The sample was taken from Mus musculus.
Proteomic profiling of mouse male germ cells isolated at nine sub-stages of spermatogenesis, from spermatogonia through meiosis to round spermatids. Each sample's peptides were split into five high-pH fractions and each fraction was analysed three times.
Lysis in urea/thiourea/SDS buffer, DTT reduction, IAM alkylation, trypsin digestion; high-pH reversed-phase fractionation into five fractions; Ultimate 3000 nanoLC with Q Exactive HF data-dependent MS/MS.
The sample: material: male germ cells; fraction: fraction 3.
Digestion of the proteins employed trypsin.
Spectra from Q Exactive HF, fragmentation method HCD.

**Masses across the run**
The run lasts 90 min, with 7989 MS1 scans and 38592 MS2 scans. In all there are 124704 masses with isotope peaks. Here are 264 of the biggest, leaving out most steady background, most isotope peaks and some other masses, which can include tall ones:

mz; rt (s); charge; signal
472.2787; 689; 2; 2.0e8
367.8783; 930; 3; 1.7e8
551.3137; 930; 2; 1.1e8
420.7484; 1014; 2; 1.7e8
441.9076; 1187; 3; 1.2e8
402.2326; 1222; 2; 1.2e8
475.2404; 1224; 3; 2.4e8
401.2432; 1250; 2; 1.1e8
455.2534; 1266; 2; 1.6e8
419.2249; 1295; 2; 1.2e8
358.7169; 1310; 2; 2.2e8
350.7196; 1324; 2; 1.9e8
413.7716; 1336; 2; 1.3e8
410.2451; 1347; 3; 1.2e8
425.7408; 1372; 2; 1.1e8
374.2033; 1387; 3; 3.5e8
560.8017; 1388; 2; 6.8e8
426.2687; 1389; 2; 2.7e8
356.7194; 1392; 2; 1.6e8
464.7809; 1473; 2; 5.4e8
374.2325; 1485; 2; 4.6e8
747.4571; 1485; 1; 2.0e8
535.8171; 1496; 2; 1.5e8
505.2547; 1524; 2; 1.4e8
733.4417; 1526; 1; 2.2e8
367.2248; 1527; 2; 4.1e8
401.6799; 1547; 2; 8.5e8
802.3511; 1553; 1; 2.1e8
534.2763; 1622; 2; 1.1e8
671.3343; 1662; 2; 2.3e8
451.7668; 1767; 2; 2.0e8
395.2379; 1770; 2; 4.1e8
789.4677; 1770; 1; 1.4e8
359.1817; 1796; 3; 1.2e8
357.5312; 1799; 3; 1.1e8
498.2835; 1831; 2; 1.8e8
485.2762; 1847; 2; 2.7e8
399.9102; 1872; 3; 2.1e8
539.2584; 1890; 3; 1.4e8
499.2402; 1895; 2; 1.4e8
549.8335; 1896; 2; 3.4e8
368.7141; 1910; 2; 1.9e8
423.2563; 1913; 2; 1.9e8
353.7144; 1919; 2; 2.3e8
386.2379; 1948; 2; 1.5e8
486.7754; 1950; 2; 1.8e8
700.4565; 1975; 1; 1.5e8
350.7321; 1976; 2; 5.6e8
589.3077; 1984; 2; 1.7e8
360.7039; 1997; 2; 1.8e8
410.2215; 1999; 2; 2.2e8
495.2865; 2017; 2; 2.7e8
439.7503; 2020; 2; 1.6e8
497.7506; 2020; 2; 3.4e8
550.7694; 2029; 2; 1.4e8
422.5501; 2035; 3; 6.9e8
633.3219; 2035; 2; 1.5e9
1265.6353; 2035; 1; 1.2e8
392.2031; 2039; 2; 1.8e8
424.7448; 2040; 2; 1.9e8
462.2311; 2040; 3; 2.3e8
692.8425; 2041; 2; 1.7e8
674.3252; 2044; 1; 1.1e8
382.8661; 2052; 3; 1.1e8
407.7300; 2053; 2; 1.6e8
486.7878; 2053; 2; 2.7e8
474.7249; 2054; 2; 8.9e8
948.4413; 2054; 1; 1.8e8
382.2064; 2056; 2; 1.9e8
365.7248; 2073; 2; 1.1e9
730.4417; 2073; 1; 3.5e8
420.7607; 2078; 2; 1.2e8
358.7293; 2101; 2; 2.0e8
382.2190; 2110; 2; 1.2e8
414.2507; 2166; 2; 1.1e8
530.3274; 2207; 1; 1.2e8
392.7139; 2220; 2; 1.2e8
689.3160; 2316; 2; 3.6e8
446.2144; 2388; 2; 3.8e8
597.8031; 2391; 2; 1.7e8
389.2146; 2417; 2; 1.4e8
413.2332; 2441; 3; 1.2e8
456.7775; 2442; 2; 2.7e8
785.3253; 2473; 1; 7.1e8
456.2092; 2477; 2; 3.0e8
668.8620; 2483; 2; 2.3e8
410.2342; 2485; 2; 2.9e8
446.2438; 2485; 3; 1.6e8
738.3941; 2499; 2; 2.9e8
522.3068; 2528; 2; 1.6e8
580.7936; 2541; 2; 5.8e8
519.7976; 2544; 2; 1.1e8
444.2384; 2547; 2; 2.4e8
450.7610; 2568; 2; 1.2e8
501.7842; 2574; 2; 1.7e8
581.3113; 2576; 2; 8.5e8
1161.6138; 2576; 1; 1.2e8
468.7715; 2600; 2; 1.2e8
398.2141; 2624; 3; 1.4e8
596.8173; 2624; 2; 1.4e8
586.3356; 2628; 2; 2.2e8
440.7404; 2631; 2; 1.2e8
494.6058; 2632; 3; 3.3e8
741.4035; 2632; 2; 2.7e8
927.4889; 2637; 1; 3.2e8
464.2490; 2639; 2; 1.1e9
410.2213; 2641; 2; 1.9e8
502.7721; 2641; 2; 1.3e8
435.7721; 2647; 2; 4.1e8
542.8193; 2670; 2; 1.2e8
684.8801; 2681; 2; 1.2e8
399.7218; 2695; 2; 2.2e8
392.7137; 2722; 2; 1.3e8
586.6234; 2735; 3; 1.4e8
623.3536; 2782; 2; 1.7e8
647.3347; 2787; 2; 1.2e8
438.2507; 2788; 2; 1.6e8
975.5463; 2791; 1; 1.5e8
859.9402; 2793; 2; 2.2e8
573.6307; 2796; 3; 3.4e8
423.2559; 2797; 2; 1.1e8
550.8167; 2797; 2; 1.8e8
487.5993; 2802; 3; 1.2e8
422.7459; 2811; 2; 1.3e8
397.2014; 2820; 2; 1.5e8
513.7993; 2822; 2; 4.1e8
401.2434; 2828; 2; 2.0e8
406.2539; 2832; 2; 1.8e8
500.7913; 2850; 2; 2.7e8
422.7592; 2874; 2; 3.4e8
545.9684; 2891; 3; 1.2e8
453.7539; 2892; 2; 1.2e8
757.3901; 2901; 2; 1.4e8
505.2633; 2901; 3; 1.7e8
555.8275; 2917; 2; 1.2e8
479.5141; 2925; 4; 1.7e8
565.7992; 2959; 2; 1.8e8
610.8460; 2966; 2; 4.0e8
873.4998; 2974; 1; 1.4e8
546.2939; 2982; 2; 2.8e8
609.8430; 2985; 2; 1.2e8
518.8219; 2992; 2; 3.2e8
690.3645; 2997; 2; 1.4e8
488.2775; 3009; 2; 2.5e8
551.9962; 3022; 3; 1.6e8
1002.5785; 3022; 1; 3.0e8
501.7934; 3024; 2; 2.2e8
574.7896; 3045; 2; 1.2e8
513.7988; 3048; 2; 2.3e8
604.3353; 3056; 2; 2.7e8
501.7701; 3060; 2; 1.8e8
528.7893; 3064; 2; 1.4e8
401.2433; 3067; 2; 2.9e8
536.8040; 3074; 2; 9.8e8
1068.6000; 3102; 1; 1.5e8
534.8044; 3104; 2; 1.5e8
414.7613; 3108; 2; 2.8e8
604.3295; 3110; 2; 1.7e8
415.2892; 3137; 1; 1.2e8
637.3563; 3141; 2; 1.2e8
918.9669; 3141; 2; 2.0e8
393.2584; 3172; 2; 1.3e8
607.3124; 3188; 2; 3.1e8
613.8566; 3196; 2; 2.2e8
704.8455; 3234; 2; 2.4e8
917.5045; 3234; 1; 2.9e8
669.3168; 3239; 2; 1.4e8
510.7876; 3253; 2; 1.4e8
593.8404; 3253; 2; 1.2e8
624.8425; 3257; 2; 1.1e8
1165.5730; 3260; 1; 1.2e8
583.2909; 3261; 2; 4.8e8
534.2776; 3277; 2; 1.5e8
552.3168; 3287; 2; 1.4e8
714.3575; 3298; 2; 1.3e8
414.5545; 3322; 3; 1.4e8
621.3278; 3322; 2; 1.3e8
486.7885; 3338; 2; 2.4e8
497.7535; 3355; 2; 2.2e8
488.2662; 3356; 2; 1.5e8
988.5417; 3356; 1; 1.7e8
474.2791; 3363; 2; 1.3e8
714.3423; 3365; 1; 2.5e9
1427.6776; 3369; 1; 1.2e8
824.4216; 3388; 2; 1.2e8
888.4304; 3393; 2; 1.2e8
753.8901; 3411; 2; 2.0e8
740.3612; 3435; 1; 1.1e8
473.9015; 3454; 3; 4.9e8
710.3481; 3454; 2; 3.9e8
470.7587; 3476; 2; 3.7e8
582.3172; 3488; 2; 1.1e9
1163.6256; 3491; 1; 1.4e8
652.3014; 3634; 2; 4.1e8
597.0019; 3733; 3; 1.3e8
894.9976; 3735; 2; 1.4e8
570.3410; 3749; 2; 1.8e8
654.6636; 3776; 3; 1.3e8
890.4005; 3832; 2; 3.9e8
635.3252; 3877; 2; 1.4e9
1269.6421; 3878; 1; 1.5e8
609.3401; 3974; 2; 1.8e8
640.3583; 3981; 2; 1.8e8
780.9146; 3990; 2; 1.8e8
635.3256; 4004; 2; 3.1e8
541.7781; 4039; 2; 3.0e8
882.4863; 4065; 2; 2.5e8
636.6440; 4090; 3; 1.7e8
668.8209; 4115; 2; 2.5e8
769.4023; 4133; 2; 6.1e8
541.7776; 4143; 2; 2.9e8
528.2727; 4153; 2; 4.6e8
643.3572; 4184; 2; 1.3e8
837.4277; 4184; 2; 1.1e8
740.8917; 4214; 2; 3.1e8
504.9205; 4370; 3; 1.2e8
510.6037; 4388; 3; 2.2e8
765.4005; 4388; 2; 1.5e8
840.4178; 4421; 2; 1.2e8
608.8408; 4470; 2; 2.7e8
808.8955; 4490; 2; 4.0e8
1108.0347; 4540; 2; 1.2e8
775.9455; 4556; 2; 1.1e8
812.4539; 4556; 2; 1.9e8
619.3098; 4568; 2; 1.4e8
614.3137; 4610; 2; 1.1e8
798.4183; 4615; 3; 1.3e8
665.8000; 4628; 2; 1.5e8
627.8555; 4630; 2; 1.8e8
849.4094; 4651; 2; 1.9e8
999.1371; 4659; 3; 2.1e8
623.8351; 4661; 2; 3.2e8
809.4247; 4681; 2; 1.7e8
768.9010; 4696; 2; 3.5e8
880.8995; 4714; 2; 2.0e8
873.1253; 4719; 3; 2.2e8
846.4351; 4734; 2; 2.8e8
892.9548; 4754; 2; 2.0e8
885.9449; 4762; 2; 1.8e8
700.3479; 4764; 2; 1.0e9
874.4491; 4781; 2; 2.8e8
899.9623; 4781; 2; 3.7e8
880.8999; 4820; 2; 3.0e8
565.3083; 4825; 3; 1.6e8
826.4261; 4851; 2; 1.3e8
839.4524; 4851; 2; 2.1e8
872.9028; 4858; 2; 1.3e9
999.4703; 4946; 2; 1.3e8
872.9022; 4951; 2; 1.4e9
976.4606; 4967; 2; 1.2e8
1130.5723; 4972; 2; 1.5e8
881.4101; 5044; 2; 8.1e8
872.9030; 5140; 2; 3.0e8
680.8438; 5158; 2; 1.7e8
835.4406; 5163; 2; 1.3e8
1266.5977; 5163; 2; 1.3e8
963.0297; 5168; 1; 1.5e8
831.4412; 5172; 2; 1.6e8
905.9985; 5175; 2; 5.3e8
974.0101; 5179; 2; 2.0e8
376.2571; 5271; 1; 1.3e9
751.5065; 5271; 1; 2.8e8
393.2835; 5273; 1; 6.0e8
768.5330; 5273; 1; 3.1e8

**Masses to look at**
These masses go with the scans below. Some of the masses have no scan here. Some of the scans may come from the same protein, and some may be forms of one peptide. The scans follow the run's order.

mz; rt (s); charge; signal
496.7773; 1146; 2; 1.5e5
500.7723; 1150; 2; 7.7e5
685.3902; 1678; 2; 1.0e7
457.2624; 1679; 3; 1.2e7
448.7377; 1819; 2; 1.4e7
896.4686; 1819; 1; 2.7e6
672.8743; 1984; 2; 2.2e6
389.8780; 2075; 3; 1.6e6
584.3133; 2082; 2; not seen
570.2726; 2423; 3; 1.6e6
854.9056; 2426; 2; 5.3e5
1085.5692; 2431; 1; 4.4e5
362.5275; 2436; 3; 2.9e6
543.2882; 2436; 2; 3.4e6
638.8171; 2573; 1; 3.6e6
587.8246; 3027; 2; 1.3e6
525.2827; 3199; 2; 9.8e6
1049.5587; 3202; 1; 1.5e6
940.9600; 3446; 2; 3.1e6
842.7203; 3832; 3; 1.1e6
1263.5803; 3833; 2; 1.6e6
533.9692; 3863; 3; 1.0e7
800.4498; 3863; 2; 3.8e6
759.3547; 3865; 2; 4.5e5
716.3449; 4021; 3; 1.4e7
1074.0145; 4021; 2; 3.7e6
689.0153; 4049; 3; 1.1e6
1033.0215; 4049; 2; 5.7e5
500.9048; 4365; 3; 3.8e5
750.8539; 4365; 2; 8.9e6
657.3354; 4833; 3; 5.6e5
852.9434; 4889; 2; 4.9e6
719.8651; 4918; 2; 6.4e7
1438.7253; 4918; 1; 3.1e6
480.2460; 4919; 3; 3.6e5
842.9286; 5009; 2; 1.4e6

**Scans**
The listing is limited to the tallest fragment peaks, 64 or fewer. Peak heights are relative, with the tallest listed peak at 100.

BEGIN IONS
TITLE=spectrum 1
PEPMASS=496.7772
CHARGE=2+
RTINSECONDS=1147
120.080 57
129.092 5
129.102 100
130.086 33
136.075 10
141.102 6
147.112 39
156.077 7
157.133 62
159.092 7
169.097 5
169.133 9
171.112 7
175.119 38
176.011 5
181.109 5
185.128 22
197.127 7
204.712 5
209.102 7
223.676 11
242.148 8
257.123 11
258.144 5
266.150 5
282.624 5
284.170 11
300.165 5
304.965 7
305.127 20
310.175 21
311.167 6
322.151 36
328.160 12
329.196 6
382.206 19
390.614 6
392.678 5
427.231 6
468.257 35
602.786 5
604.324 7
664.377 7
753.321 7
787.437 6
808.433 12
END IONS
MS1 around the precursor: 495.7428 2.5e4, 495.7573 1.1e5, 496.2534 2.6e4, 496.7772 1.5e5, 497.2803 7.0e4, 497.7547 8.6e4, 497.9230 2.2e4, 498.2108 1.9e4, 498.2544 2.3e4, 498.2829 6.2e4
Labelled peaks: 147.112 -> y1+; 284.170 -> y2+; 468.257 -> y4+; 664.377 -> y6+; 808.433 -> y8+; 185.128 -> b2+; 242.148 -> b3+; 129.102 -> y1-H2O+; 130.086 -> y1-NH3+; 311.167 -> b4-H2O+; 157.133 -> a2+; 258.144 -> internal IGS; 322.151 -> internal PSH
Best match: AIGSPVPSHK (99%)
Source protein: Ankyrin repeat domain-containing protein 31 (Ankrd31, A0A140LI88)

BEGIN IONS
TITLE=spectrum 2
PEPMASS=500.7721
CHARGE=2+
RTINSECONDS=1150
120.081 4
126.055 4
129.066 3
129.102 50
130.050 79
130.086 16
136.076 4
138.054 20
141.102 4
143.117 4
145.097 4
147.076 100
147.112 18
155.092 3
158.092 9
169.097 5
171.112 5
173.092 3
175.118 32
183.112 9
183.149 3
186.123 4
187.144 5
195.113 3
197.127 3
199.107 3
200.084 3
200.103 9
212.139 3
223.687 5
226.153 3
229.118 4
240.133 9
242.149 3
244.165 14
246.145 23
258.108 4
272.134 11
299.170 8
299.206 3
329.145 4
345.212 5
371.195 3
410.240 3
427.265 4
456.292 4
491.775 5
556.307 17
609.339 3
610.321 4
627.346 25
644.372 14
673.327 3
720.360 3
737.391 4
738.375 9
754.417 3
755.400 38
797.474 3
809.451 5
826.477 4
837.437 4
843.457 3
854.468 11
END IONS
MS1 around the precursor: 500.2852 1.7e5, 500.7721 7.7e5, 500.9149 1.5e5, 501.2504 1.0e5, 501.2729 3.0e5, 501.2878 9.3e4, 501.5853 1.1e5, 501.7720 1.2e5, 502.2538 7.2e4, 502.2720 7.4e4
Labelled peaks: 147.076 -> y1+; 246.145 -> y2+; 186.123 -> b2+; 299.206 -> b3+; 427.265 -> b4+; 556.307 -> b5+; 627.346 -> b6+; 755.400 -> b7+; 854.468 -> b8+; 129.066 -> y1-H2O+; 130.050 -> y1-NH3+; 229.118 -> y2-NH3+; 169.097 -> b2-NH3+; 410.240 -> b4-NH3+; 609.339 -> b6-H2O+; 610.321 -> b6-NH3+; 737.391 -> b7-H2O+; 738.375 -> b7-NH3+; 837.437 -> b8-NH3+; 826.477 -> a8+; 491.775 -> precursor-H2O++; 143.117 -> internal GI-CO; 171.112 -> internal GI; 200.103 -> internal AQ; 242.149 -> internal IQ; 258.108 -> internal QE; 299.170 -> internal GIQ; 329.145 -> internal QEA
Best match: KGIQEAQVQ (99%)
Source protein: Pyridoxal-dependent decarboxylase domain-containing protein 1 (Pdxdc1, Q99K01)

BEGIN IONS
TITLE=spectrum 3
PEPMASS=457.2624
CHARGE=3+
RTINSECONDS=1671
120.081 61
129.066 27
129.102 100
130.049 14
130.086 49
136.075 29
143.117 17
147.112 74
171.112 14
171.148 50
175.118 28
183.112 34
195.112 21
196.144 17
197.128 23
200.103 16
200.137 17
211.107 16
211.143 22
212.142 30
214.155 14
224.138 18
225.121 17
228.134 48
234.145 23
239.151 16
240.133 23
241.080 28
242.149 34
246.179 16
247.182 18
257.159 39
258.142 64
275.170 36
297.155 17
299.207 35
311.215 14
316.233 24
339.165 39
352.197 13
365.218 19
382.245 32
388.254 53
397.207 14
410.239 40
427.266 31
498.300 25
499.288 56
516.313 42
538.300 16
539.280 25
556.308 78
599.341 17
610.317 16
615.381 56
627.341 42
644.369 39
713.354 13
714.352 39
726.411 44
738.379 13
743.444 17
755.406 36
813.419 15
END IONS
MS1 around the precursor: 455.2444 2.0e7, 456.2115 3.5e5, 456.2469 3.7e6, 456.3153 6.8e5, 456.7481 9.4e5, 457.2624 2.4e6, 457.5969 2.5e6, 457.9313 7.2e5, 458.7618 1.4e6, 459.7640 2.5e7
Compared with scan 2, the neutral mass is about 369.24 Da heavier. The peaks in common include that scan's b3+, b4+, b5+, b6+ and b7+. Shifted by that mass: scan 2's y1+ to 516.313 (y4+ here), y2+ to 615.381 (y5+ here).
Labelled peaks: 147.112 -> y1+; 275.170 -> y2+; 388.254 -> y3+; 516.313 -> y4+; 615.381 -> y5+; 743.444 -> y6+; 299.207 -> b3+; 427.266 -> b4+; 556.308 -> b5+; 627.341 -> b6+; 755.406 -> b7+; 129.102 -> y1-H2O+; 130.086 -> y1-NH3+; 257.159 -> y2-H2O+; 258.142 -> y2-NH3+; 498.300 -> y4-H2O+; 499.288 -> y4-NH3+; 726.411 -> y6-NH3+; 410.239 -> b4-NH3+; 538.300 -> b5-H2O+; 539.280 -> b5-NH3+; 610.317 -> b6-NH3+; 738.379 -> b7-NH3+; 143.117 -> internal GI-CO; 171.112 -> internal GI; 200.103 -> internal AQ; 200.137 -> internal QV-CO; 214.155 -> internal IQ-CO; 228.134 -> internal QV; 242.149 -> internal IQ
Best match: KGIQEAQVQLQK (99%)
Source protein: Pyridoxal-dependent decarboxylase domain-containing protein 1 (Pdxdc1, Q99K01)

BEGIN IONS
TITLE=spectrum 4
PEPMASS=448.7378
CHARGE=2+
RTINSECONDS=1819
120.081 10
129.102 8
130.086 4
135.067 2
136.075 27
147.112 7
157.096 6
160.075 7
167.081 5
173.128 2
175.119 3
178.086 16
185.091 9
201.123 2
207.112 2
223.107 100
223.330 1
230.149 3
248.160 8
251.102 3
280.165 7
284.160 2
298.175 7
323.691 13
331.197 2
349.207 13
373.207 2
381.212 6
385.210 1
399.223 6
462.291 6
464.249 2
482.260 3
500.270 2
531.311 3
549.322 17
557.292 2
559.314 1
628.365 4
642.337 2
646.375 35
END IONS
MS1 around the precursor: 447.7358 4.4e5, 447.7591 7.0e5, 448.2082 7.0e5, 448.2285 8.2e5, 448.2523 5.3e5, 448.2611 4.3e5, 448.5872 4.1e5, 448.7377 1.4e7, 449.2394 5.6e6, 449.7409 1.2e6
Labelled peaks: 147.112 -> y1+; 248.160 -> y2+; 349.207 -> y3+; 462.291 -> y4+; 549.322 -> y5+; 646.375 -> y6+; 323.691 -> y6++; 251.102 -> b2+; 129.102 -> y1-H2O+; 130.086 -> y1-NH3+; 230.149 -> y2-H2O+; 331.197 -> y3-H2O+; 531.311 -> y5-H2O+; 628.365 -> y6-H2O+; 223.107 -> a2+; 157.096 -> internal PS-CO; 167.081 -> internal PS-H2O; 173.128 -> internal SL-CO; 185.091 -> internal PS; 201.123 -> internal SL; 280.165 -> internal PSL-H2O; 298.175 -> internal PSL; 399.223 -> internal PSLT; 500.270 -> internal PSLTT; 136.075 -> imm. Y
Best match: SYPSLTTK (99%)
Source protein: 116 kDa U5 small nuclear ribonucleoprotein component (Eftud2, O08810)

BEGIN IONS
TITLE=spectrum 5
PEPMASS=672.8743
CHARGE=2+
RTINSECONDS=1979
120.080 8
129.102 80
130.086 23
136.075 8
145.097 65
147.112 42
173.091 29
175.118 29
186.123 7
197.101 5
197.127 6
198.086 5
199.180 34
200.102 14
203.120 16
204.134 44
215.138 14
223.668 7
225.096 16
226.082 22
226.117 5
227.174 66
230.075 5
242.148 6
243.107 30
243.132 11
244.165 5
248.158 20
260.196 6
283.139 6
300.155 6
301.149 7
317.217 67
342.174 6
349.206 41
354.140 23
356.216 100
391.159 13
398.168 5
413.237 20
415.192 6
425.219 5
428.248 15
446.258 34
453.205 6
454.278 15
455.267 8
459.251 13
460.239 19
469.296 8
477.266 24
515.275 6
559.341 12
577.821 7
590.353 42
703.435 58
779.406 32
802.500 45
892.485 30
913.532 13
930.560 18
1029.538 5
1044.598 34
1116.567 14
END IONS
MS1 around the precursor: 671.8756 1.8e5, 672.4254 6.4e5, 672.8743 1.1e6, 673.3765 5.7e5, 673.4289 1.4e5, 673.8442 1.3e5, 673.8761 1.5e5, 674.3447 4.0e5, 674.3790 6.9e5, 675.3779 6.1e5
Labelled peaks: 147.112 -> y1+; 248.158 -> y2+; 349.206 -> y3+; 477.266 -> y4+; 590.353 -> y5+; 703.435 -> y6+; 802.500 -> y7+; 930.560 -> y8+; 1044.598 -> y9+; 173.091 -> b2+; 301.149 -> b3+; 415.192 -> b4+; 129.102 -> y1-H2O+; 130.086 -> y1-NH3+; 459.251 -> y4-H2O+; 460.239 -> y4-NH3+; 913.532 -> y8-NH3+; 577.821 -> y10-H2O++; 283.139 -> b3-H2O+; 398.168 -> b4-NH3+; 145.097 -> a2+; 342.174 -> internal NQV
Best match: TAQNQVLLQTTK (99%)
Source protein: Ankyrin repeat domain-containing protein 31 (Ankrd31, A0A140LI88)

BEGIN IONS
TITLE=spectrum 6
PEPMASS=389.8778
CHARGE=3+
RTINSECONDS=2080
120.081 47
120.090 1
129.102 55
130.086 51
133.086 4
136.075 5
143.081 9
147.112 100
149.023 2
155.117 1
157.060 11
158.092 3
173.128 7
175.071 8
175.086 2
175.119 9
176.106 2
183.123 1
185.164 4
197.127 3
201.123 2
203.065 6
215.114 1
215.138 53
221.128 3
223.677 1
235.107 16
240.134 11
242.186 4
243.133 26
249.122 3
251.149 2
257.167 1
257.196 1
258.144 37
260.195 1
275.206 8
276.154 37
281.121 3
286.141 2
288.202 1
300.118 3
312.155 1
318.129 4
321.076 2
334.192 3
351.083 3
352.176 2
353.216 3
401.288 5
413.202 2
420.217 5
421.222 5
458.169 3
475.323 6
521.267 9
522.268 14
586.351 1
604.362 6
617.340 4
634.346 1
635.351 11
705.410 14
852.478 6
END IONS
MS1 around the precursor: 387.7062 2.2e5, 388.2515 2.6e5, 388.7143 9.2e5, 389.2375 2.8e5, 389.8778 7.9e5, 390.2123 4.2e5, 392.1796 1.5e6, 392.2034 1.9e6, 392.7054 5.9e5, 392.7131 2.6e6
Labelled peaks: 147.112 -> y1+; 275.206 -> y2+; 475.323 -> y4+; 604.362 -> y5+; 705.410 -> y6+; 852.478 -> y7+; 201.123 -> b2+; 129.102 -> y1-H2O+; 130.086 -> y1-NH3+; 257.196 -> y2-H2O+; 586.351 -> y5-H2O+; 173.128 -> a2+; 300.118 -> internal TES-H2O; 318.129 -> internal TES; 120.081 -> imm. F
Best match: LSDFTESLKK (99%)
Source protein: Spastin (Spast, Q9QYY8)

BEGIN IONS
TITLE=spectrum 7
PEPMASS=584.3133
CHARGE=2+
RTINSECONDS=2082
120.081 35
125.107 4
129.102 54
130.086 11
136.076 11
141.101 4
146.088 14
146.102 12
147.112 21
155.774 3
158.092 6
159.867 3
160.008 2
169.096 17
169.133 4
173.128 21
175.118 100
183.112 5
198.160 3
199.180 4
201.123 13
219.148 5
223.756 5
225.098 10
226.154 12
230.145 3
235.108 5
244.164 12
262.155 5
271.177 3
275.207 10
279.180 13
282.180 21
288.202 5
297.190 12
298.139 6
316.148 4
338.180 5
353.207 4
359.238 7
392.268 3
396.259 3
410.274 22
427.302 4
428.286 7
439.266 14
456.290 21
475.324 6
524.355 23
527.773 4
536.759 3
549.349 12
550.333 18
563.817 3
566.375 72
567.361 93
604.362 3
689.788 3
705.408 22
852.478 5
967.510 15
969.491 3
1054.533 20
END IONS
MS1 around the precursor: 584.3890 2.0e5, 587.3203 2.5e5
Same neutral mass as scan 6, at another charge and at about the same time. Shared peaks include that scan's b2+, y1+, y2+, y4+, y5+, y6+ and y7+.
Labelled peaks: 147.112 -> y1+; 275.207 -> y2+; 475.324 -> y4+; 604.362 -> y5+; 705.408 -> y6+; 353.207 -> y6++; 852.478 -> y7+; 967.510 -> y8+; 1054.533 -> y9+; 527.773 -> y9++; 201.123 -> b2+; 316.148 -> b3+; 129.102 -> y1-H2O+; 130.086 -> y1-NH3+; 183.112 -> b2-H2O+; 298.139 -> b3-H2O+; 173.128 -> a2+; 120.081 -> imm. F
Best match: LSDFTESLKK (99%)
Source protein: Spastin (Spast, Q9QYY8)

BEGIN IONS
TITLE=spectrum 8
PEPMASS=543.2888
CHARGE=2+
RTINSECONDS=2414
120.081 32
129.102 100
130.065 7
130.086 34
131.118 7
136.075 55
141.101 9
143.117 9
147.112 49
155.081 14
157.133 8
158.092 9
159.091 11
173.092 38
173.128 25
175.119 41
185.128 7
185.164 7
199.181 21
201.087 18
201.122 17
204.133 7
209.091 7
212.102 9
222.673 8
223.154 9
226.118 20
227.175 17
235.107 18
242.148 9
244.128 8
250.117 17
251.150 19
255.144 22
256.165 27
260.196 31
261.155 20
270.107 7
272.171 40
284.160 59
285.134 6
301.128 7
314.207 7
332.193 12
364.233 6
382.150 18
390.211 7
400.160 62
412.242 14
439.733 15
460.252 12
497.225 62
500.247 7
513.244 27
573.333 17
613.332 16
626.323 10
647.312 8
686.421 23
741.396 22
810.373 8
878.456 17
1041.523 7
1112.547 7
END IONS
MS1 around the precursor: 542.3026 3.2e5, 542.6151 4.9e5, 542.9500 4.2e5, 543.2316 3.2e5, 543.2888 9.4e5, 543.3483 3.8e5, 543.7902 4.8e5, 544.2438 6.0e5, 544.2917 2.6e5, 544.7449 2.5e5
Labelled peaks: 147.112 -> y1+; 261.155 -> y2+; 332.193 -> y3+; 460.252 -> y4+; 573.333 -> y5+; 686.421 -> y6+; 412.242 -> y7++; 400.160 -> b3+; 513.244 -> b4+; 626.323 -> b5+; 129.102 -> y1-H2O+; 130.086 -> y1-NH3+; 244.128 -> y2-NH3+; 382.150 -> b3-H2O+; 235.107 -> a2+; 364.233 -> internal HLI; 120.081 -> imm. F
Best match: DFHLIQANK (99%)
Source protein: Mesoderm induction early response protein 1 (Mier1, Q5UAK0)

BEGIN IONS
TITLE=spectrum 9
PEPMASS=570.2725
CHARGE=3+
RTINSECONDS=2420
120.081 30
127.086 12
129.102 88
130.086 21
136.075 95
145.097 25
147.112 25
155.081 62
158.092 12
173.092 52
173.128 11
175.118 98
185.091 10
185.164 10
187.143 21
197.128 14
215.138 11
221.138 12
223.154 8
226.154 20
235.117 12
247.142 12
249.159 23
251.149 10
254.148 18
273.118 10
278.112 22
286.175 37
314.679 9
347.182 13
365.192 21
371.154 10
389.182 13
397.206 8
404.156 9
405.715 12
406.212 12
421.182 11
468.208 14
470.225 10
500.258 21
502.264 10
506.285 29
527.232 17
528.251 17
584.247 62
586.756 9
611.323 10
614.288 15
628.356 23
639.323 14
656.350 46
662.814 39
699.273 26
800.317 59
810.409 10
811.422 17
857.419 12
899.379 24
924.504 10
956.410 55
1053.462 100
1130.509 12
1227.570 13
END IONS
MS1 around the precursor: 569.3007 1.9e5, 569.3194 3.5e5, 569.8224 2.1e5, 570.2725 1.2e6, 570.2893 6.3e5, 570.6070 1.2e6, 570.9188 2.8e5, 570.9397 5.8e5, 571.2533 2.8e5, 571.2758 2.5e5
Labelled peaks: 175.118 -> y1+; 421.182 -> y3+; 584.247 -> y4+; 699.273 -> y5+; 800.317 -> y6+; 899.379 -> y7+; 956.410 -> y8+; 1053.462 -> y9+; 527.232 -> y9++; 406.212 -> b3+; 656.350 -> b5+; 405.715 -> b7++; 158.092 -> y1-NH3+; 273.118 -> y2-NH3+; 404.156 -> y3-NH3+; 586.756 -> y10-H2O++; 389.182 -> b3-NH3+; 502.264 -> b4-NH3+; 639.323 -> b5-NH3+; 397.206 -> b7-NH3++; 628.356 -> a5+; 127.086 -> internal PG-CO; 155.081 -> internal PG; 223.154 -> internal LH-CO; 235.117 -> internal HP; 251.149 -> internal LH; 254.148 -> internal PGV; 278.112 -> internal YN; 365.192 -> internal NLH; 470.225 -> internal PGVTD; 528.251 -> internal YNLH; 136.075 -> imm. Y
Best match: KYNLHPGVTDYMDR (99%)
Source protein: Mesoderm induction early response protein 1 (Mier1, Q5UAK0)

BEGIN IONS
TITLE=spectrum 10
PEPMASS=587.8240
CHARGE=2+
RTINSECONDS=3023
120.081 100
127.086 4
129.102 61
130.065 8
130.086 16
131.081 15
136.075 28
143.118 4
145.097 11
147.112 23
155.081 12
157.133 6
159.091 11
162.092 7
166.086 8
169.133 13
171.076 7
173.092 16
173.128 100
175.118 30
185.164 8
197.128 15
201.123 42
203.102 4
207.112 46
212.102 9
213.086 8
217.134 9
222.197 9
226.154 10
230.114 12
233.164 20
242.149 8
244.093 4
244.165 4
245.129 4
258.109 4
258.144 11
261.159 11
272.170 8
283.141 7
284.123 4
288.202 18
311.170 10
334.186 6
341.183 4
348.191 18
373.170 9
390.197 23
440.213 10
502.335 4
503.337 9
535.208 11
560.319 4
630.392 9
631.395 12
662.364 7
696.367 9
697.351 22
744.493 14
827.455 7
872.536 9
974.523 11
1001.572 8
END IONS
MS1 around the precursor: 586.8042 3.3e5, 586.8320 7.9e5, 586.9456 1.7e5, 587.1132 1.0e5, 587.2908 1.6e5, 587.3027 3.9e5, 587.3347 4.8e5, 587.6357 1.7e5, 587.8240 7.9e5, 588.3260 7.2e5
Labelled peaks: 147.112 -> y1+; 390.197 -> y3+; 827.455 -> y7+; 974.523 -> y8+; 201.123 -> b2+; 348.191 -> b3+; 129.102 -> y1-H2O+; 130.086 -> y1-NH3+; 258.144 -> y2-H2O+; 373.170 -> y3-NH3+; 696.367 -> y6-H2O+; 697.351 -> y6-NH3+; 173.128 -> a2+; 169.133 -> internal PV-CO; 197.128 -> internal PV; 233.164 -> internal IF-CO; 242.149 -> internal LQ; 244.093 -> internal NE; 261.159 -> internal IF; 311.170 -> internal PVN; 440.213 -> internal PVNE; 120.081 -> imm. F
Best match: SIFLQPVNEK (90%)
Source protein: Zinc finger FYVE domain-containing protein 16 (Zfyve16, Q80U44)

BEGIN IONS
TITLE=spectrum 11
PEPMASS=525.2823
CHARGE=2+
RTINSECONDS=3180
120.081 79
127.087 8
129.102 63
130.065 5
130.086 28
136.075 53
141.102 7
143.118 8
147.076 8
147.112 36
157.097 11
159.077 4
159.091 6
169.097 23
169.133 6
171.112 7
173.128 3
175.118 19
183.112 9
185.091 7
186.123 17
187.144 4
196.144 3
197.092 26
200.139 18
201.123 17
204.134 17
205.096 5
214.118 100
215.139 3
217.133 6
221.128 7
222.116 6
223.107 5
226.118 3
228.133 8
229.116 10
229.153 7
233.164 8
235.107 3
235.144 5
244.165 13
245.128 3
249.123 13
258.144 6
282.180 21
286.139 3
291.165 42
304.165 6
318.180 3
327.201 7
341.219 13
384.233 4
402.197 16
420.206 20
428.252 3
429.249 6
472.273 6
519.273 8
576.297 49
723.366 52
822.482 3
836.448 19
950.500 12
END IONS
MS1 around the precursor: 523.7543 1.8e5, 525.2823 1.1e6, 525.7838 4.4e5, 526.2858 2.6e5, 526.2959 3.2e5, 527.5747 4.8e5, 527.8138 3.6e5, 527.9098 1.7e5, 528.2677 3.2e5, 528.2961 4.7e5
Labelled peaks: 147.112 -> y1+; 204.134 -> y2+; 291.165 -> y3+; 420.206 -> y4+; 519.273 -> y5+; 576.297 -> y6+; 723.366 -> y7+; 836.448 -> y8+; 950.500 -> y9+; 214.118 -> b2+; 327.201 -> b3+; 129.102 -> y1-H2O+; 130.086 -> y1-NH3+; 402.197 -> y4-H2O+; 197.092 -> b2-NH3+; 186.123 -> a2+; 157.097 -> internal GV; 200.139 -> internal NI-CO; 201.123 -> internal VE-CO; 205.096 -> internal FG; 228.133 -> internal NI; 229.116 -> internal VE; 286.139 -> internal GVE; 304.165 -> internal FGV; 318.180 -> internal IFG; 120.081 -> imm. F
Best match: VNIFGVESGK (99%)
Source protein: Superkiller complex protein 8 (Skic8, Q9ERF3)

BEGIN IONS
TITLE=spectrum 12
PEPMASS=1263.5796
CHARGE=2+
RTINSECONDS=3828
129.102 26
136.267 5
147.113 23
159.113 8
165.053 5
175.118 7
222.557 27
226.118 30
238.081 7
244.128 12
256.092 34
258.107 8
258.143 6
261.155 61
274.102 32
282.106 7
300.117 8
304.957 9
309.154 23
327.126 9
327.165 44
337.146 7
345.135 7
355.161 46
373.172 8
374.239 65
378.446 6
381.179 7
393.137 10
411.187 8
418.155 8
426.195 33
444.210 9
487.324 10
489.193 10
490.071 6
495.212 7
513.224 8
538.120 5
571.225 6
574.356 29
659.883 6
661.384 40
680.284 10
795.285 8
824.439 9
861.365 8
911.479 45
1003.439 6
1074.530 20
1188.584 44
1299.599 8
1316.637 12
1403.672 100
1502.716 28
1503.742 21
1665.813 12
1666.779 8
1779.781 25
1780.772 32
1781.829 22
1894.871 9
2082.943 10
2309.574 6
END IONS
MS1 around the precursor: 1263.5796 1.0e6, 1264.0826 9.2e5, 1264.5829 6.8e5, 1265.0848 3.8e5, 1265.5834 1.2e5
Labelled peaks: 147.113 -> y1+; 261.155 -> y2+; 374.239 -> y3+; 487.324 -> y4+; 574.356 -> y5+; 661.384 -> y6+; 824.439 -> y7+; 911.479 -> y8+; 1074.530 -> y9+; 1188.584 -> y10+; 1316.637 -> y11+; 1403.672 -> y12+; 1665.813 -> y14+; 1894.871 -> y16+; 2082.943 -> y18+; 274.102 -> b3+; 373.172 -> b4+; 444.210 -> b5+; 861.365 -> b9+; 129.102 -> y1-H2O+; 244.128 -> y2-NH3+; 1299.599 -> y11-NH3+; 256.092 -> b3-H2O+; 355.161 -> b4-H2O+; 426.195 -> b5-H2O+; 513.224 -> b6-H2O+; 258.143 -> internal SVA; 393.137 -> internal NDY; 418.155 -> internal STND
Best match: EGSVASTNDYVSQNYSYSSILNK (99%)
Source protein: Ubiquitin carboxyl-terminal hydrolase 47 (Usp47, Q8BY87)

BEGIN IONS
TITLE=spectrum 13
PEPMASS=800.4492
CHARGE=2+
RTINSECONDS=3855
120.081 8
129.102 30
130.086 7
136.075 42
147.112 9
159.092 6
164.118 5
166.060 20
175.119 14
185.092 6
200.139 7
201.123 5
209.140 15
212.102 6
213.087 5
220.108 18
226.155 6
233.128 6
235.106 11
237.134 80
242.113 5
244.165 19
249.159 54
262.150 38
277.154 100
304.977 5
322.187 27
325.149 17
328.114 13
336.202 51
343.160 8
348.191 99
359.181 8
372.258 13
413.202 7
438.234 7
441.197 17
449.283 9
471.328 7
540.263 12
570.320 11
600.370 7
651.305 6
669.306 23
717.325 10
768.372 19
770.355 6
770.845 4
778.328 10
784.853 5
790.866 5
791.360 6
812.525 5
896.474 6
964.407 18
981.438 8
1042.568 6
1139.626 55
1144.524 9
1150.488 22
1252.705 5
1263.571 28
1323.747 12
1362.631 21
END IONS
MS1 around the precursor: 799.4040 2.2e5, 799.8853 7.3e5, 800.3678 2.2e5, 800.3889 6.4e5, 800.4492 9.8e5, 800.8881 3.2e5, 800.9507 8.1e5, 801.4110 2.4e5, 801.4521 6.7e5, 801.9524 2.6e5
Labelled peaks: 147.112 -> y1+; 244.165 -> y2+; 372.258 -> y3+; 471.328 -> y4+; 600.370 -> y5+; 812.525 -> y7+; 1042.568 -> y9+; 1139.626 -> y10+; 570.320 -> y10++; 1252.705 -> y11+; 1323.747 -> y12+; 277.154 -> b2+; 348.191 -> b3+; 129.102 -> y1-H2O+; 130.086 -> y1-NH3+; 226.155 -> y2-H2O+; 249.159 -> a2+; 328.114 -> internal PDD; 441.197 -> internal LPDD; 540.263 -> internal PDDLV; 669.306 -> internal PDDLVE; 136.075 -> imm. Y
Best match: IYALPDDLVEVKPK (99%)
Source protein: Plastin-1 (Pls1, Q3V0K9)

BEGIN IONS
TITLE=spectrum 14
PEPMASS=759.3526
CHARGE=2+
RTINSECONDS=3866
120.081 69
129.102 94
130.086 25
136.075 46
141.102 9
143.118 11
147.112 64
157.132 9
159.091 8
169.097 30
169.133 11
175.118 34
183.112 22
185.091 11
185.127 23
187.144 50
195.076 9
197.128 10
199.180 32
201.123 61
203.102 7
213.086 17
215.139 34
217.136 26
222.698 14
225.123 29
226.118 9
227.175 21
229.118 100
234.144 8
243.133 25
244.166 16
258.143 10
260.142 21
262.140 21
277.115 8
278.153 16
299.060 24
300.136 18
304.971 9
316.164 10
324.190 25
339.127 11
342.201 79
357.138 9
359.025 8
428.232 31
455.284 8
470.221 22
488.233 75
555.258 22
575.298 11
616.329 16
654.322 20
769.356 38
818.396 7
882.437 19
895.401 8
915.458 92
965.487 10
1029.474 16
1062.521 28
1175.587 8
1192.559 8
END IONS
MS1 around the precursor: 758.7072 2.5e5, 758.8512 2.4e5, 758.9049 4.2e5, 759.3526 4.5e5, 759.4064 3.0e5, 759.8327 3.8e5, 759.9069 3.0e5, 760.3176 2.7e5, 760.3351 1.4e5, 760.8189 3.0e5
Labelled peaks: 147.112 -> y1+; 278.153 -> y2+; 555.258 -> y5+; 654.322 -> y6+; 769.356 -> y7+; 882.437 -> y8+; 1029.474 -> y9+; 488.233 -> b5+; 129.102 -> y1-H2O+; 130.086 -> y1-NH3+; 260.142 -> y2-H2O+; 213.086 -> b2-H2O+; 357.138 -> b4-H2O+; 470.221 -> b5-H2O+; 203.102 -> a2+; 258.143 -> internal SGL; 136.075 -> imm. Y
Best match: ETSGLM[Oxidation]LDVGGYMK as its M+1 isotope (99%)
Source protein: Phospholysine phosphohistidine inorganic pyrophosphate phosphatase (Lhpp, Q9D7I5)

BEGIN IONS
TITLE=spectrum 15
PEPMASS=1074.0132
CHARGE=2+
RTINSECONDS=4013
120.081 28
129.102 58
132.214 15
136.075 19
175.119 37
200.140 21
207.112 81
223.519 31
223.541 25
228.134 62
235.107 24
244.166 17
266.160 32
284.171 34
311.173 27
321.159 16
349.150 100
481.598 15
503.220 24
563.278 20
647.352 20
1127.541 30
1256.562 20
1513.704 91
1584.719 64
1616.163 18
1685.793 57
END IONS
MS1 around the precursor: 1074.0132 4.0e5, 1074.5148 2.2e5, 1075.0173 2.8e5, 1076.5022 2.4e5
Labelled peaks: 284.171 -> y2+; 647.352 -> y5+; 1127.541 -> y9+; 1256.562 -> y10+; 1513.704 -> y13+; 1685.793 -> y15+; 235.107 -> b2+; 349.150 -> b3+; 563.278 -> b5+; 129.102 -> y1-H2O+; 266.160 -> y2-H2O+; 1584.719 -> b15-NH3+; 207.112 -> a2+; 321.159 -> a3+; 200.140 -> internal NL-CO; 228.134 -> internal NL; 120.081 -> imm. F; 136.075 -> imm. Y
Best match: SFNLTAGSLESTEYTYVHK (99%)
Source protein: Pyridoxal-dependent decarboxylase domain-containing protein 1 (Pdxdc1, Q99K01)

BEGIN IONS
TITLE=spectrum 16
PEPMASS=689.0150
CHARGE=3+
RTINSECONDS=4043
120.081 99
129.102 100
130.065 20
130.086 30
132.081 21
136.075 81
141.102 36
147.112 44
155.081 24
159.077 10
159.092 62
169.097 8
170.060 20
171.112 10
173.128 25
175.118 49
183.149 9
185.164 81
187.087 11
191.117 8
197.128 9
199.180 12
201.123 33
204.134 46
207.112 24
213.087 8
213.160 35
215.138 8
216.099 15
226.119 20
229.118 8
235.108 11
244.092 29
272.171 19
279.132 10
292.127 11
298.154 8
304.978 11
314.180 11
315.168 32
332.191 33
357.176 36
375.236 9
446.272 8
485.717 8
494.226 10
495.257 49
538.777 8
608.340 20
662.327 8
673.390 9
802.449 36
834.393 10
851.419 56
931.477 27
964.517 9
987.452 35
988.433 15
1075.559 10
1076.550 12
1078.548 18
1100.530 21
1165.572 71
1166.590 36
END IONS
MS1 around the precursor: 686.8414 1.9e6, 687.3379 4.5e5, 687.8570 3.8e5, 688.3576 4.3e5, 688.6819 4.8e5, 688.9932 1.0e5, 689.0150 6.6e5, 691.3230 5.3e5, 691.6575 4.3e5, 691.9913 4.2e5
Labelled peaks: 147.112 -> y1+; 204.134 -> y2+; 332.191 -> y3+; 495.257 -> y4+; 608.340 -> y5+; 851.419 -> y7+; 964.517 -> y8+; 987.452 -> b8+; 494.226 -> b8++; 1100.530 -> b9+; 129.102 -> y1-H2O+; 130.086 -> y1-NH3+; 314.180 -> y3-H2O+; 315.168 -> y3-NH3+; 834.393 -> y7-NH3+; 298.154 -> b2-NH3+; 485.717 -> b8-NH3++; 357.176 -> internal INE; 136.075 -> imm. Y; 159.092 -> imm. W
Best match: WKQTEQADLINELYQGK as its M+1 isotope (99%)
Source protein: Ubiquitin carboxyl-terminal hydrolase 47 (Usp47, Q8BY87)

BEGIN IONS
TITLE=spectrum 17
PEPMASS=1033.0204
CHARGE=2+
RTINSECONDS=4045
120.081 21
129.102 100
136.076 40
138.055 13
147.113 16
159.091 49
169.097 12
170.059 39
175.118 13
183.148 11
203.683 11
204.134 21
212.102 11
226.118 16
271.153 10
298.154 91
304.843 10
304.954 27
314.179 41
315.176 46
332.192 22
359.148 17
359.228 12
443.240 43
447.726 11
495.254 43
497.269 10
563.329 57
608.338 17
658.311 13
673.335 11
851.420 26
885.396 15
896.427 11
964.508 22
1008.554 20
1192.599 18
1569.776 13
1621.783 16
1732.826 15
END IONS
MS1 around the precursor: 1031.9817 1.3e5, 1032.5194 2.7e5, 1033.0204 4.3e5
Labelled peaks: 147.113 -> y1+; 204.134 -> y2+; 332.192 -> y3+; 495.254 -> y4+; 608.338 -> y5+; 851.420 -> y7+; 964.508 -> y8+; 1192.599 -> y10+; 1621.783 -> y14+; 315.176 -> b2+; 443.240 -> b3+; 673.335 -> b5+; 1569.776 -> b13+; 1732.826 -> b14+; 129.102 -> y1-H2O+; 314.179 -> y3-H2O+; 298.154 -> b2-NH3+; 136.076 -> imm. Y; 159.091 -> imm. W
Best match: WKQTEQADLINELYQGK as its M+1 isotope (99%)
Source protein: Ubiquitin carboxyl-terminal hydrolase 47 (Usp47, Q8BY87)

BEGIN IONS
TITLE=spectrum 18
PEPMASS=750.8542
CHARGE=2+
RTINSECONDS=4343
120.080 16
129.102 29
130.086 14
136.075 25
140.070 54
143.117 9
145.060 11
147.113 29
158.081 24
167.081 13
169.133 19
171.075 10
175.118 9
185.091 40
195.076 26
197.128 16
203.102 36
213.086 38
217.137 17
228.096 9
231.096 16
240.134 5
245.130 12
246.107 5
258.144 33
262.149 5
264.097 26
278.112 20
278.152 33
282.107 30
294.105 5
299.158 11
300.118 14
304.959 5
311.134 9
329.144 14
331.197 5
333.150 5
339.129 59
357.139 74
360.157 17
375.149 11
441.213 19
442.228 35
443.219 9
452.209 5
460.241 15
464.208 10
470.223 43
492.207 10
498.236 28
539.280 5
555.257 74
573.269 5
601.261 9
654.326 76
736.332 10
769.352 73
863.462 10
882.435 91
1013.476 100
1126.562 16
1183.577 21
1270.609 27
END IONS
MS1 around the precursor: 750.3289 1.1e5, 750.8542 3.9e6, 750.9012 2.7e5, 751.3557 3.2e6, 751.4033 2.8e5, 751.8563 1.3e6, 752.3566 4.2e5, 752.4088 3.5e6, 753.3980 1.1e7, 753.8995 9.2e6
Labelled peaks: 147.113 -> y1+; 278.152 -> y2+; 441.213 -> y3+; 498.236 -> y4+; 555.257 -> y5+; 654.326 -> y6+; 769.352 -> y7+; 882.435 -> y8+; 1013.476 -> y9+; 1126.562 -> y10+; 1183.577 -> y11+; 1270.609 -> y12+; 231.096 -> b2+; 375.149 -> b4+; 129.102 -> y1-H2O+; 130.086 -> y1-NH3+; 213.086 -> b2-H2O+; 300.118 -> b3-H2O+; 357.139 -> b4-H2O+; 470.223 -> b5-H2O+; 601.261 -> b6-H2O+; 203.102 -> a2+; 145.060 -> internal SG; 217.137 -> internal LM-CO; 228.096 -> internal TSG-H2O; 240.134 -> internal SGL-H2O; 245.130 -> internal LM; 246.107 -> internal TSG; 258.144 -> internal SGL; 278.112 -> internal GGY; 329.144 -> internal DVGG; 360.157 -> internal MLD; 136.075 -> imm. Y
Best match: ETSGLMLDVGGYMK (99%)
Source protein: Phospholysine phosphohistidine inorganic pyrophosphate phosphatase (Lhpp, Q9D7I5)

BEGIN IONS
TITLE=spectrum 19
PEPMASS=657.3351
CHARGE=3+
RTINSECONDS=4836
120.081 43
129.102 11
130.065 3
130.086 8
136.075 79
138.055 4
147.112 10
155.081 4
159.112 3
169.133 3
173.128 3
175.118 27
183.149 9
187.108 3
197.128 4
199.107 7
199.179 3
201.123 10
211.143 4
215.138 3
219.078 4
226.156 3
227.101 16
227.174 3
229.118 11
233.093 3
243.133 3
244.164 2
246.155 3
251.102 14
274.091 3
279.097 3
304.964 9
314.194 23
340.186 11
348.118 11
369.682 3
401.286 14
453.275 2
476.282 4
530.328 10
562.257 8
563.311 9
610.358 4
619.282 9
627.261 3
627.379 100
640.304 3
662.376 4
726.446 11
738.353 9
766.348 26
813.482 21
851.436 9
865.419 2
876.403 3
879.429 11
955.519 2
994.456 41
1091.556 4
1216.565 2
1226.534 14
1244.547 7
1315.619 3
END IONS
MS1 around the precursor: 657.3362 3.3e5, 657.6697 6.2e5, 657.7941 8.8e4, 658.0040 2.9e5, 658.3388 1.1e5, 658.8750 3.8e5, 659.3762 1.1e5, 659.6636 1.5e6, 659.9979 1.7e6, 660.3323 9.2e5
Labelled peaks: 175.118 -> y1+; 401.286 -> y3+; 530.328 -> y4+; 627.379 -> y5+; 314.194 -> y5++; 726.446 -> y6+; 813.482 -> y7+; 1091.556 -> y9+; 562.257 -> b4+; 619.282 -> b5+; 766.348 -> b6+; 879.429 -> b7+; 994.456 -> b8+; 1244.547 -> b10+; 610.358 -> y5-NH3+; 1226.534 -> b10-H2O+; 738.353 -> a6+; 851.436 -> a7+; 1216.565 -> a10+; 159.112 -> internal SV-CO; 169.133 -> internal VP-CO; 187.108 -> internal SV; 197.128 -> internal VP; 199.107 -> internal PE-CO; 199.179 -> internal IL-CO; 201.123 -> internal LD-CO; 215.138 -> internal EI-CO; 227.101 -> internal PE; 227.174 -> internal IL; 229.118 -> internal LD; 233.093 -> internal YS-H2O; 243.133 -> internal EI; 251.102 -> internal YS; 279.097 -> internal DY; 340.186 -> internal PEI; 120.081 -> imm. F; 136.075 -> imm. Y
Best match: ERFEGFLDYSVPEILR (99%)
Source protein: ATP-dependent RNA helicase DHX29 (Dhx29, Q6PGC1)

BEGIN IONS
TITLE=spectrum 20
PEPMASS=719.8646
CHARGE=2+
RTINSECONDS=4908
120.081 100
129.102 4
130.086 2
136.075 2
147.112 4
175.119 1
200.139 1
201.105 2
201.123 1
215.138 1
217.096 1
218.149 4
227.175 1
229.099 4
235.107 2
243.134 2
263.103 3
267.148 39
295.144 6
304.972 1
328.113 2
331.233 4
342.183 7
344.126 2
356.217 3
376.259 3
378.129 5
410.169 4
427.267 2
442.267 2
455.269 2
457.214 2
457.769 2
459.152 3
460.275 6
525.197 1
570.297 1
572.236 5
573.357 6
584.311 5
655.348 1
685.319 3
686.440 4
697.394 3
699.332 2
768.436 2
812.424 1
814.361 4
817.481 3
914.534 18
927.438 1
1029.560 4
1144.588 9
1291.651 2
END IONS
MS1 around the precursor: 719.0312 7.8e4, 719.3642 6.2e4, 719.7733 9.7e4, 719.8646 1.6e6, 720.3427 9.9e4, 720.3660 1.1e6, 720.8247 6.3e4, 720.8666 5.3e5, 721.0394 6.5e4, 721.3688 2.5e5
Labelled peaks: 147.112 -> y1+; 218.149 -> y2+; 331.233 -> y3+; 460.275 -> y4+; 573.357 -> y5+; 686.440 -> y6+; 817.481 -> y7+; 914.534 -> y8+; 457.769 -> y8++; 1029.560 -> y9+; 1144.588 -> y10+; 1291.651 -> y11+; 295.144 -> b2+; 410.169 -> b3+; 525.197 -> b4+; 129.102 -> y1-H2O+; 130.086 -> y1-NH3+; 200.139 -> y2-H2O+; 201.123 -> y2-NH3+; 442.267 -> y4-H2O+; 267.148 -> a2+; 201.105 -> internal PM-CO; 215.138 -> internal LE-CO; 227.175 -> internal LL; 229.099 -> internal PM; 235.107 -> internal FD-CO; 243.134 -> internal LE; 263.103 -> internal FD; 328.113 -> internal DDP; 342.183 -> internal PML; 344.126 -> internal DPM; 356.217 -> internal LLE; 378.129 -> internal FDD; 455.269 -> internal PMLL; 459.152 -> internal DDPM; 584.311 -> internal PMLLE; 697.394 -> internal PMLLEL; 120.081 -> imm. F
Best match: FFDDPMLLELAK (99%)
Source protein: 116 kDa U5 small nuclear ribonucleoprotein component (Eftud2, O08810)

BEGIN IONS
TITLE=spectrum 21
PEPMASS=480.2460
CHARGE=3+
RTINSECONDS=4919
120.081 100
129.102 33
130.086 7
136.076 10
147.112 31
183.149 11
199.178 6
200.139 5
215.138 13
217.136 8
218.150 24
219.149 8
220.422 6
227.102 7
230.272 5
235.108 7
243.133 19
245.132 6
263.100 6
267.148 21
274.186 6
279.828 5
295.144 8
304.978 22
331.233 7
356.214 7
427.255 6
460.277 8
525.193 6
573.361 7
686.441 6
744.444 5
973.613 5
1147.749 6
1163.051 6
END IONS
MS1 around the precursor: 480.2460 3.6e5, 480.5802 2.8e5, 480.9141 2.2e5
Same neutral mass as scan 20, in a different charge state and at about the same time. The peaks in common include that scan's b2+, b4+, y1+, y2+, y3+, y4+, y5+ and y6+.
Labelled peaks: 147.112 -> y1+; 218.150 -> y2+; 331.233 -> y3+; 460.277 -> y4+; 573.361 -> y5+; 686.441 -> y6+; 295.144 -> b2+; 525.193 -> b4+; 129.102 -> y1-H2O+; 130.086 -> y1-NH3+; 200.139 -> y2-H2O+; 267.148 -> a2+; 215.138 -> internal LE-CO; 217.136 -> internal ML-CO; 235.108 -> internal FD-CO; 243.133 -> internal LE; 245.132 -> internal ML; 263.100 -> internal FD; 356.214 -> internal LLE; 427.255 -> internal LELA; 120.081 -> imm. F
Best match: FFDDPMLLELAK (99%)
Source protein: 116 kDa U5 small nuclear ribonucleoprotein component (Eftud2, O08810)

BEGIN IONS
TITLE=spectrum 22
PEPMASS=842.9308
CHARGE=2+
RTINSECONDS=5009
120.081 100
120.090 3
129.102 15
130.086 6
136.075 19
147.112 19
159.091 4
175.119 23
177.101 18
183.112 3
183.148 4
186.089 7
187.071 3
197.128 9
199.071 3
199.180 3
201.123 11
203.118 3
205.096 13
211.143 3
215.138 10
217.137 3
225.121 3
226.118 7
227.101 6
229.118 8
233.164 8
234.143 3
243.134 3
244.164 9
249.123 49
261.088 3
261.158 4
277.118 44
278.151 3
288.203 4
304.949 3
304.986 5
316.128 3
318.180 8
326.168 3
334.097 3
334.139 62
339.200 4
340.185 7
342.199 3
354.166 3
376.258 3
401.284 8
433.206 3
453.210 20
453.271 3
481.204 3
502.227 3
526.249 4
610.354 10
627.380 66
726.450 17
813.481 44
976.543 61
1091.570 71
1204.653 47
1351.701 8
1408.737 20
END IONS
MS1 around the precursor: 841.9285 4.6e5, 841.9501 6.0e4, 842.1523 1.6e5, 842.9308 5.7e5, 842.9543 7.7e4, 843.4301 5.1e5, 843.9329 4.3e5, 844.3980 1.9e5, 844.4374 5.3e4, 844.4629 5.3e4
Against scan 19, this peptide measures about 285.14 Da lighter. Recurring here: scan 19's y1+, y3+, y5+, y6+, y7+ and y9+. Shifted by that mass: scan 19's b4+ to 277.118 (b2+ here), b5+ to 334.139 (b3+ here), b6+ to 481.204 (b4+ here).
Labelled peaks: 175.119 -> y1+; 288.203 -> y2+; 401.284 -> y3+; 627.380 -> y5+; 726.450 -> y6+; 813.481 -> y7+; 976.543 -> y8+; 1091.570 -> y9+; 1204.653 -> y10+; 1408.737 -> y12+; 277.118 -> b2+; 334.139 -> b3+; 481.204 -> b4+; 610.354 -> y5-NH3+; 316.128 -> b3-H2O+; 249.123 -> a2+; 453.210 -> a4+; 177.101 -> internal GF-CO; 187.071 -> internal EG; 197.128 -> internal VP; 201.123 -> internal LD-CO; 205.096 -> internal GF; 215.138 -> internal EI-CO; 225.121 -> internal EI-H2O; 227.101 -> internal PE; 229.118 -> internal LD; 233.164 -> internal FL-CO; 243.134 -> internal EI; 261.158 -> internal FL; 318.180 -> internal GFL; 326.168 -> internal VPE; 340.185 -> internal PEI; 433.206 -> internal GFLD; 453.271 -> internal PEIL; 120.081 -> imm. F; 136.075 -> imm. Y
Best match: FEGFLDYSVPEILR (99%)
Source protein: ATP-dependent RNA helicase DHX29 (Dhx29, Q6PGC1)

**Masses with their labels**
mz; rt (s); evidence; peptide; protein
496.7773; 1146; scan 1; AIGSPVPSHK; Ankrd31
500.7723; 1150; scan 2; KGIQEAQVQ; Pdxdc1
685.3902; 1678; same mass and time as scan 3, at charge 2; KGIQEAQVQLQK; Pdxdc1
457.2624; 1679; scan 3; KGIQEAQVQLQK; Pdxdc1
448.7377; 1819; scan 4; SYPSLTTK; Eftud2
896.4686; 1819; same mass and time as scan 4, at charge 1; SYPSLTTK; Eftud2
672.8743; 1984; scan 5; TAQNQVLLQTTK; Ankrd31
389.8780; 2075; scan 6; LSDFTESLKK; Spast
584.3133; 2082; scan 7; LSDFTESLKK; Spast
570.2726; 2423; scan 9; KYNLHPGVTDYMDR; Mier1
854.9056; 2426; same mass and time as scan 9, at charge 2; KYNLHPGVTDYMDR; Mier1
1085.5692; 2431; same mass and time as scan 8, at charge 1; DFHLIQANK; Mier1
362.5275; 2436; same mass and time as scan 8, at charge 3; DFHLIQANK; Mier1
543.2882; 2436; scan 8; DFHLIQANK; Mier1
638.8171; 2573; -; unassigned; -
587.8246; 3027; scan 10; SIFLQPVNEK; Zfyve16
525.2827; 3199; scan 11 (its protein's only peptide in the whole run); VNIFGVESGK; Skic8 (rests on one peptide)
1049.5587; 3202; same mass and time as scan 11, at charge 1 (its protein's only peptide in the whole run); VNIFGVESGK; Skic8 (rests on one peptide)
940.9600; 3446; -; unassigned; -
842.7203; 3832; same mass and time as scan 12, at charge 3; EGSVASTNDYVSQNYSYSSILNK; Usp47
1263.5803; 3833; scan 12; EGSVASTNDYVSQNYSYSSILNK; Usp47
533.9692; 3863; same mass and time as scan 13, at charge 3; IYALPDDLVEVKPK; Pls1
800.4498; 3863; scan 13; IYALPDDLVEVKPK; Pls1
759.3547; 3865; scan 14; ETSGLM[Oxidation]LDVGGYMK as its M+1 isotope; Lhpp
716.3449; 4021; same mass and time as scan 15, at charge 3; SFNLTAGSLESTEYTYVHK; Pdxdc1
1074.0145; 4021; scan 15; SFNLTAGSLESTEYTYVHK; Pdxdc1
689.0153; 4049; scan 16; WKQTEQADLINELYQGK as its M+1 isotope; Usp47
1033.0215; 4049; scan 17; WKQTEQADLINELYQGK as its M+1 isotope; Usp47
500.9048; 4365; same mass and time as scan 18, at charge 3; ETSGLMLDVGGYMK; Lhpp
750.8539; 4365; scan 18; ETSGLMLDVGGYMK; Lhpp
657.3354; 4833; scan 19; ERFEGFLDYSVPEILR; Dhx29
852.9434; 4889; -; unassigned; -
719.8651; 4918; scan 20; FFDDPMLLELAK; Eftud2
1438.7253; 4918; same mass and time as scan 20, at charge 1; FFDDPMLLELAK; Eftud2
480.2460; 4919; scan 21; FFDDPMLLELAK; Eftud2
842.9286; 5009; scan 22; FEGFLDYSVPEILR; Dhx29

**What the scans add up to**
- Scans 1 and 5: 2 peptides of Ankyrin repeat domain-containing protein 31 (Ankrd31, A0A140LI88). These scans cover residues 102-113 and 1318-1327 of its 1857 residues.
- Scans 2, 3 and 15: 3 peptides of Pyridoxal-dependent decarboxylase domain-containing protein 1 (Pdxdc1, Q99K01). These scans cover residues 615-626 and 662-680 of its 787 residues.
- Scans 4, 20 and 21: 2 peptides of 116 kDa U5 small nuclear ribonucleoprotein component (Eftud2, O08810). These scans cover residues 612-619 and 951-962 of its 971 residues.
- Scans 8 and 9: 2 peptides of Mesoderm induction early response protein 1 (Mier1, Q5UAK0). These scans cover residues 305-313 and 348-361 of its 511 residues.
- Scans 12, 16 and 17: 2 peptides of Ubiquitin carboxyl-terminal hydrolase 47 (Usp47, Q8BY87). These scans cover residues 160-182 and 288-304 of its 1376 residues.
- Scans 19 and 22: 2 peptides of ATP-dependent RNA helicase DHX29 (Dhx29, Q6PGC1). These scans cover residues 996-1011 of its 1365 residues.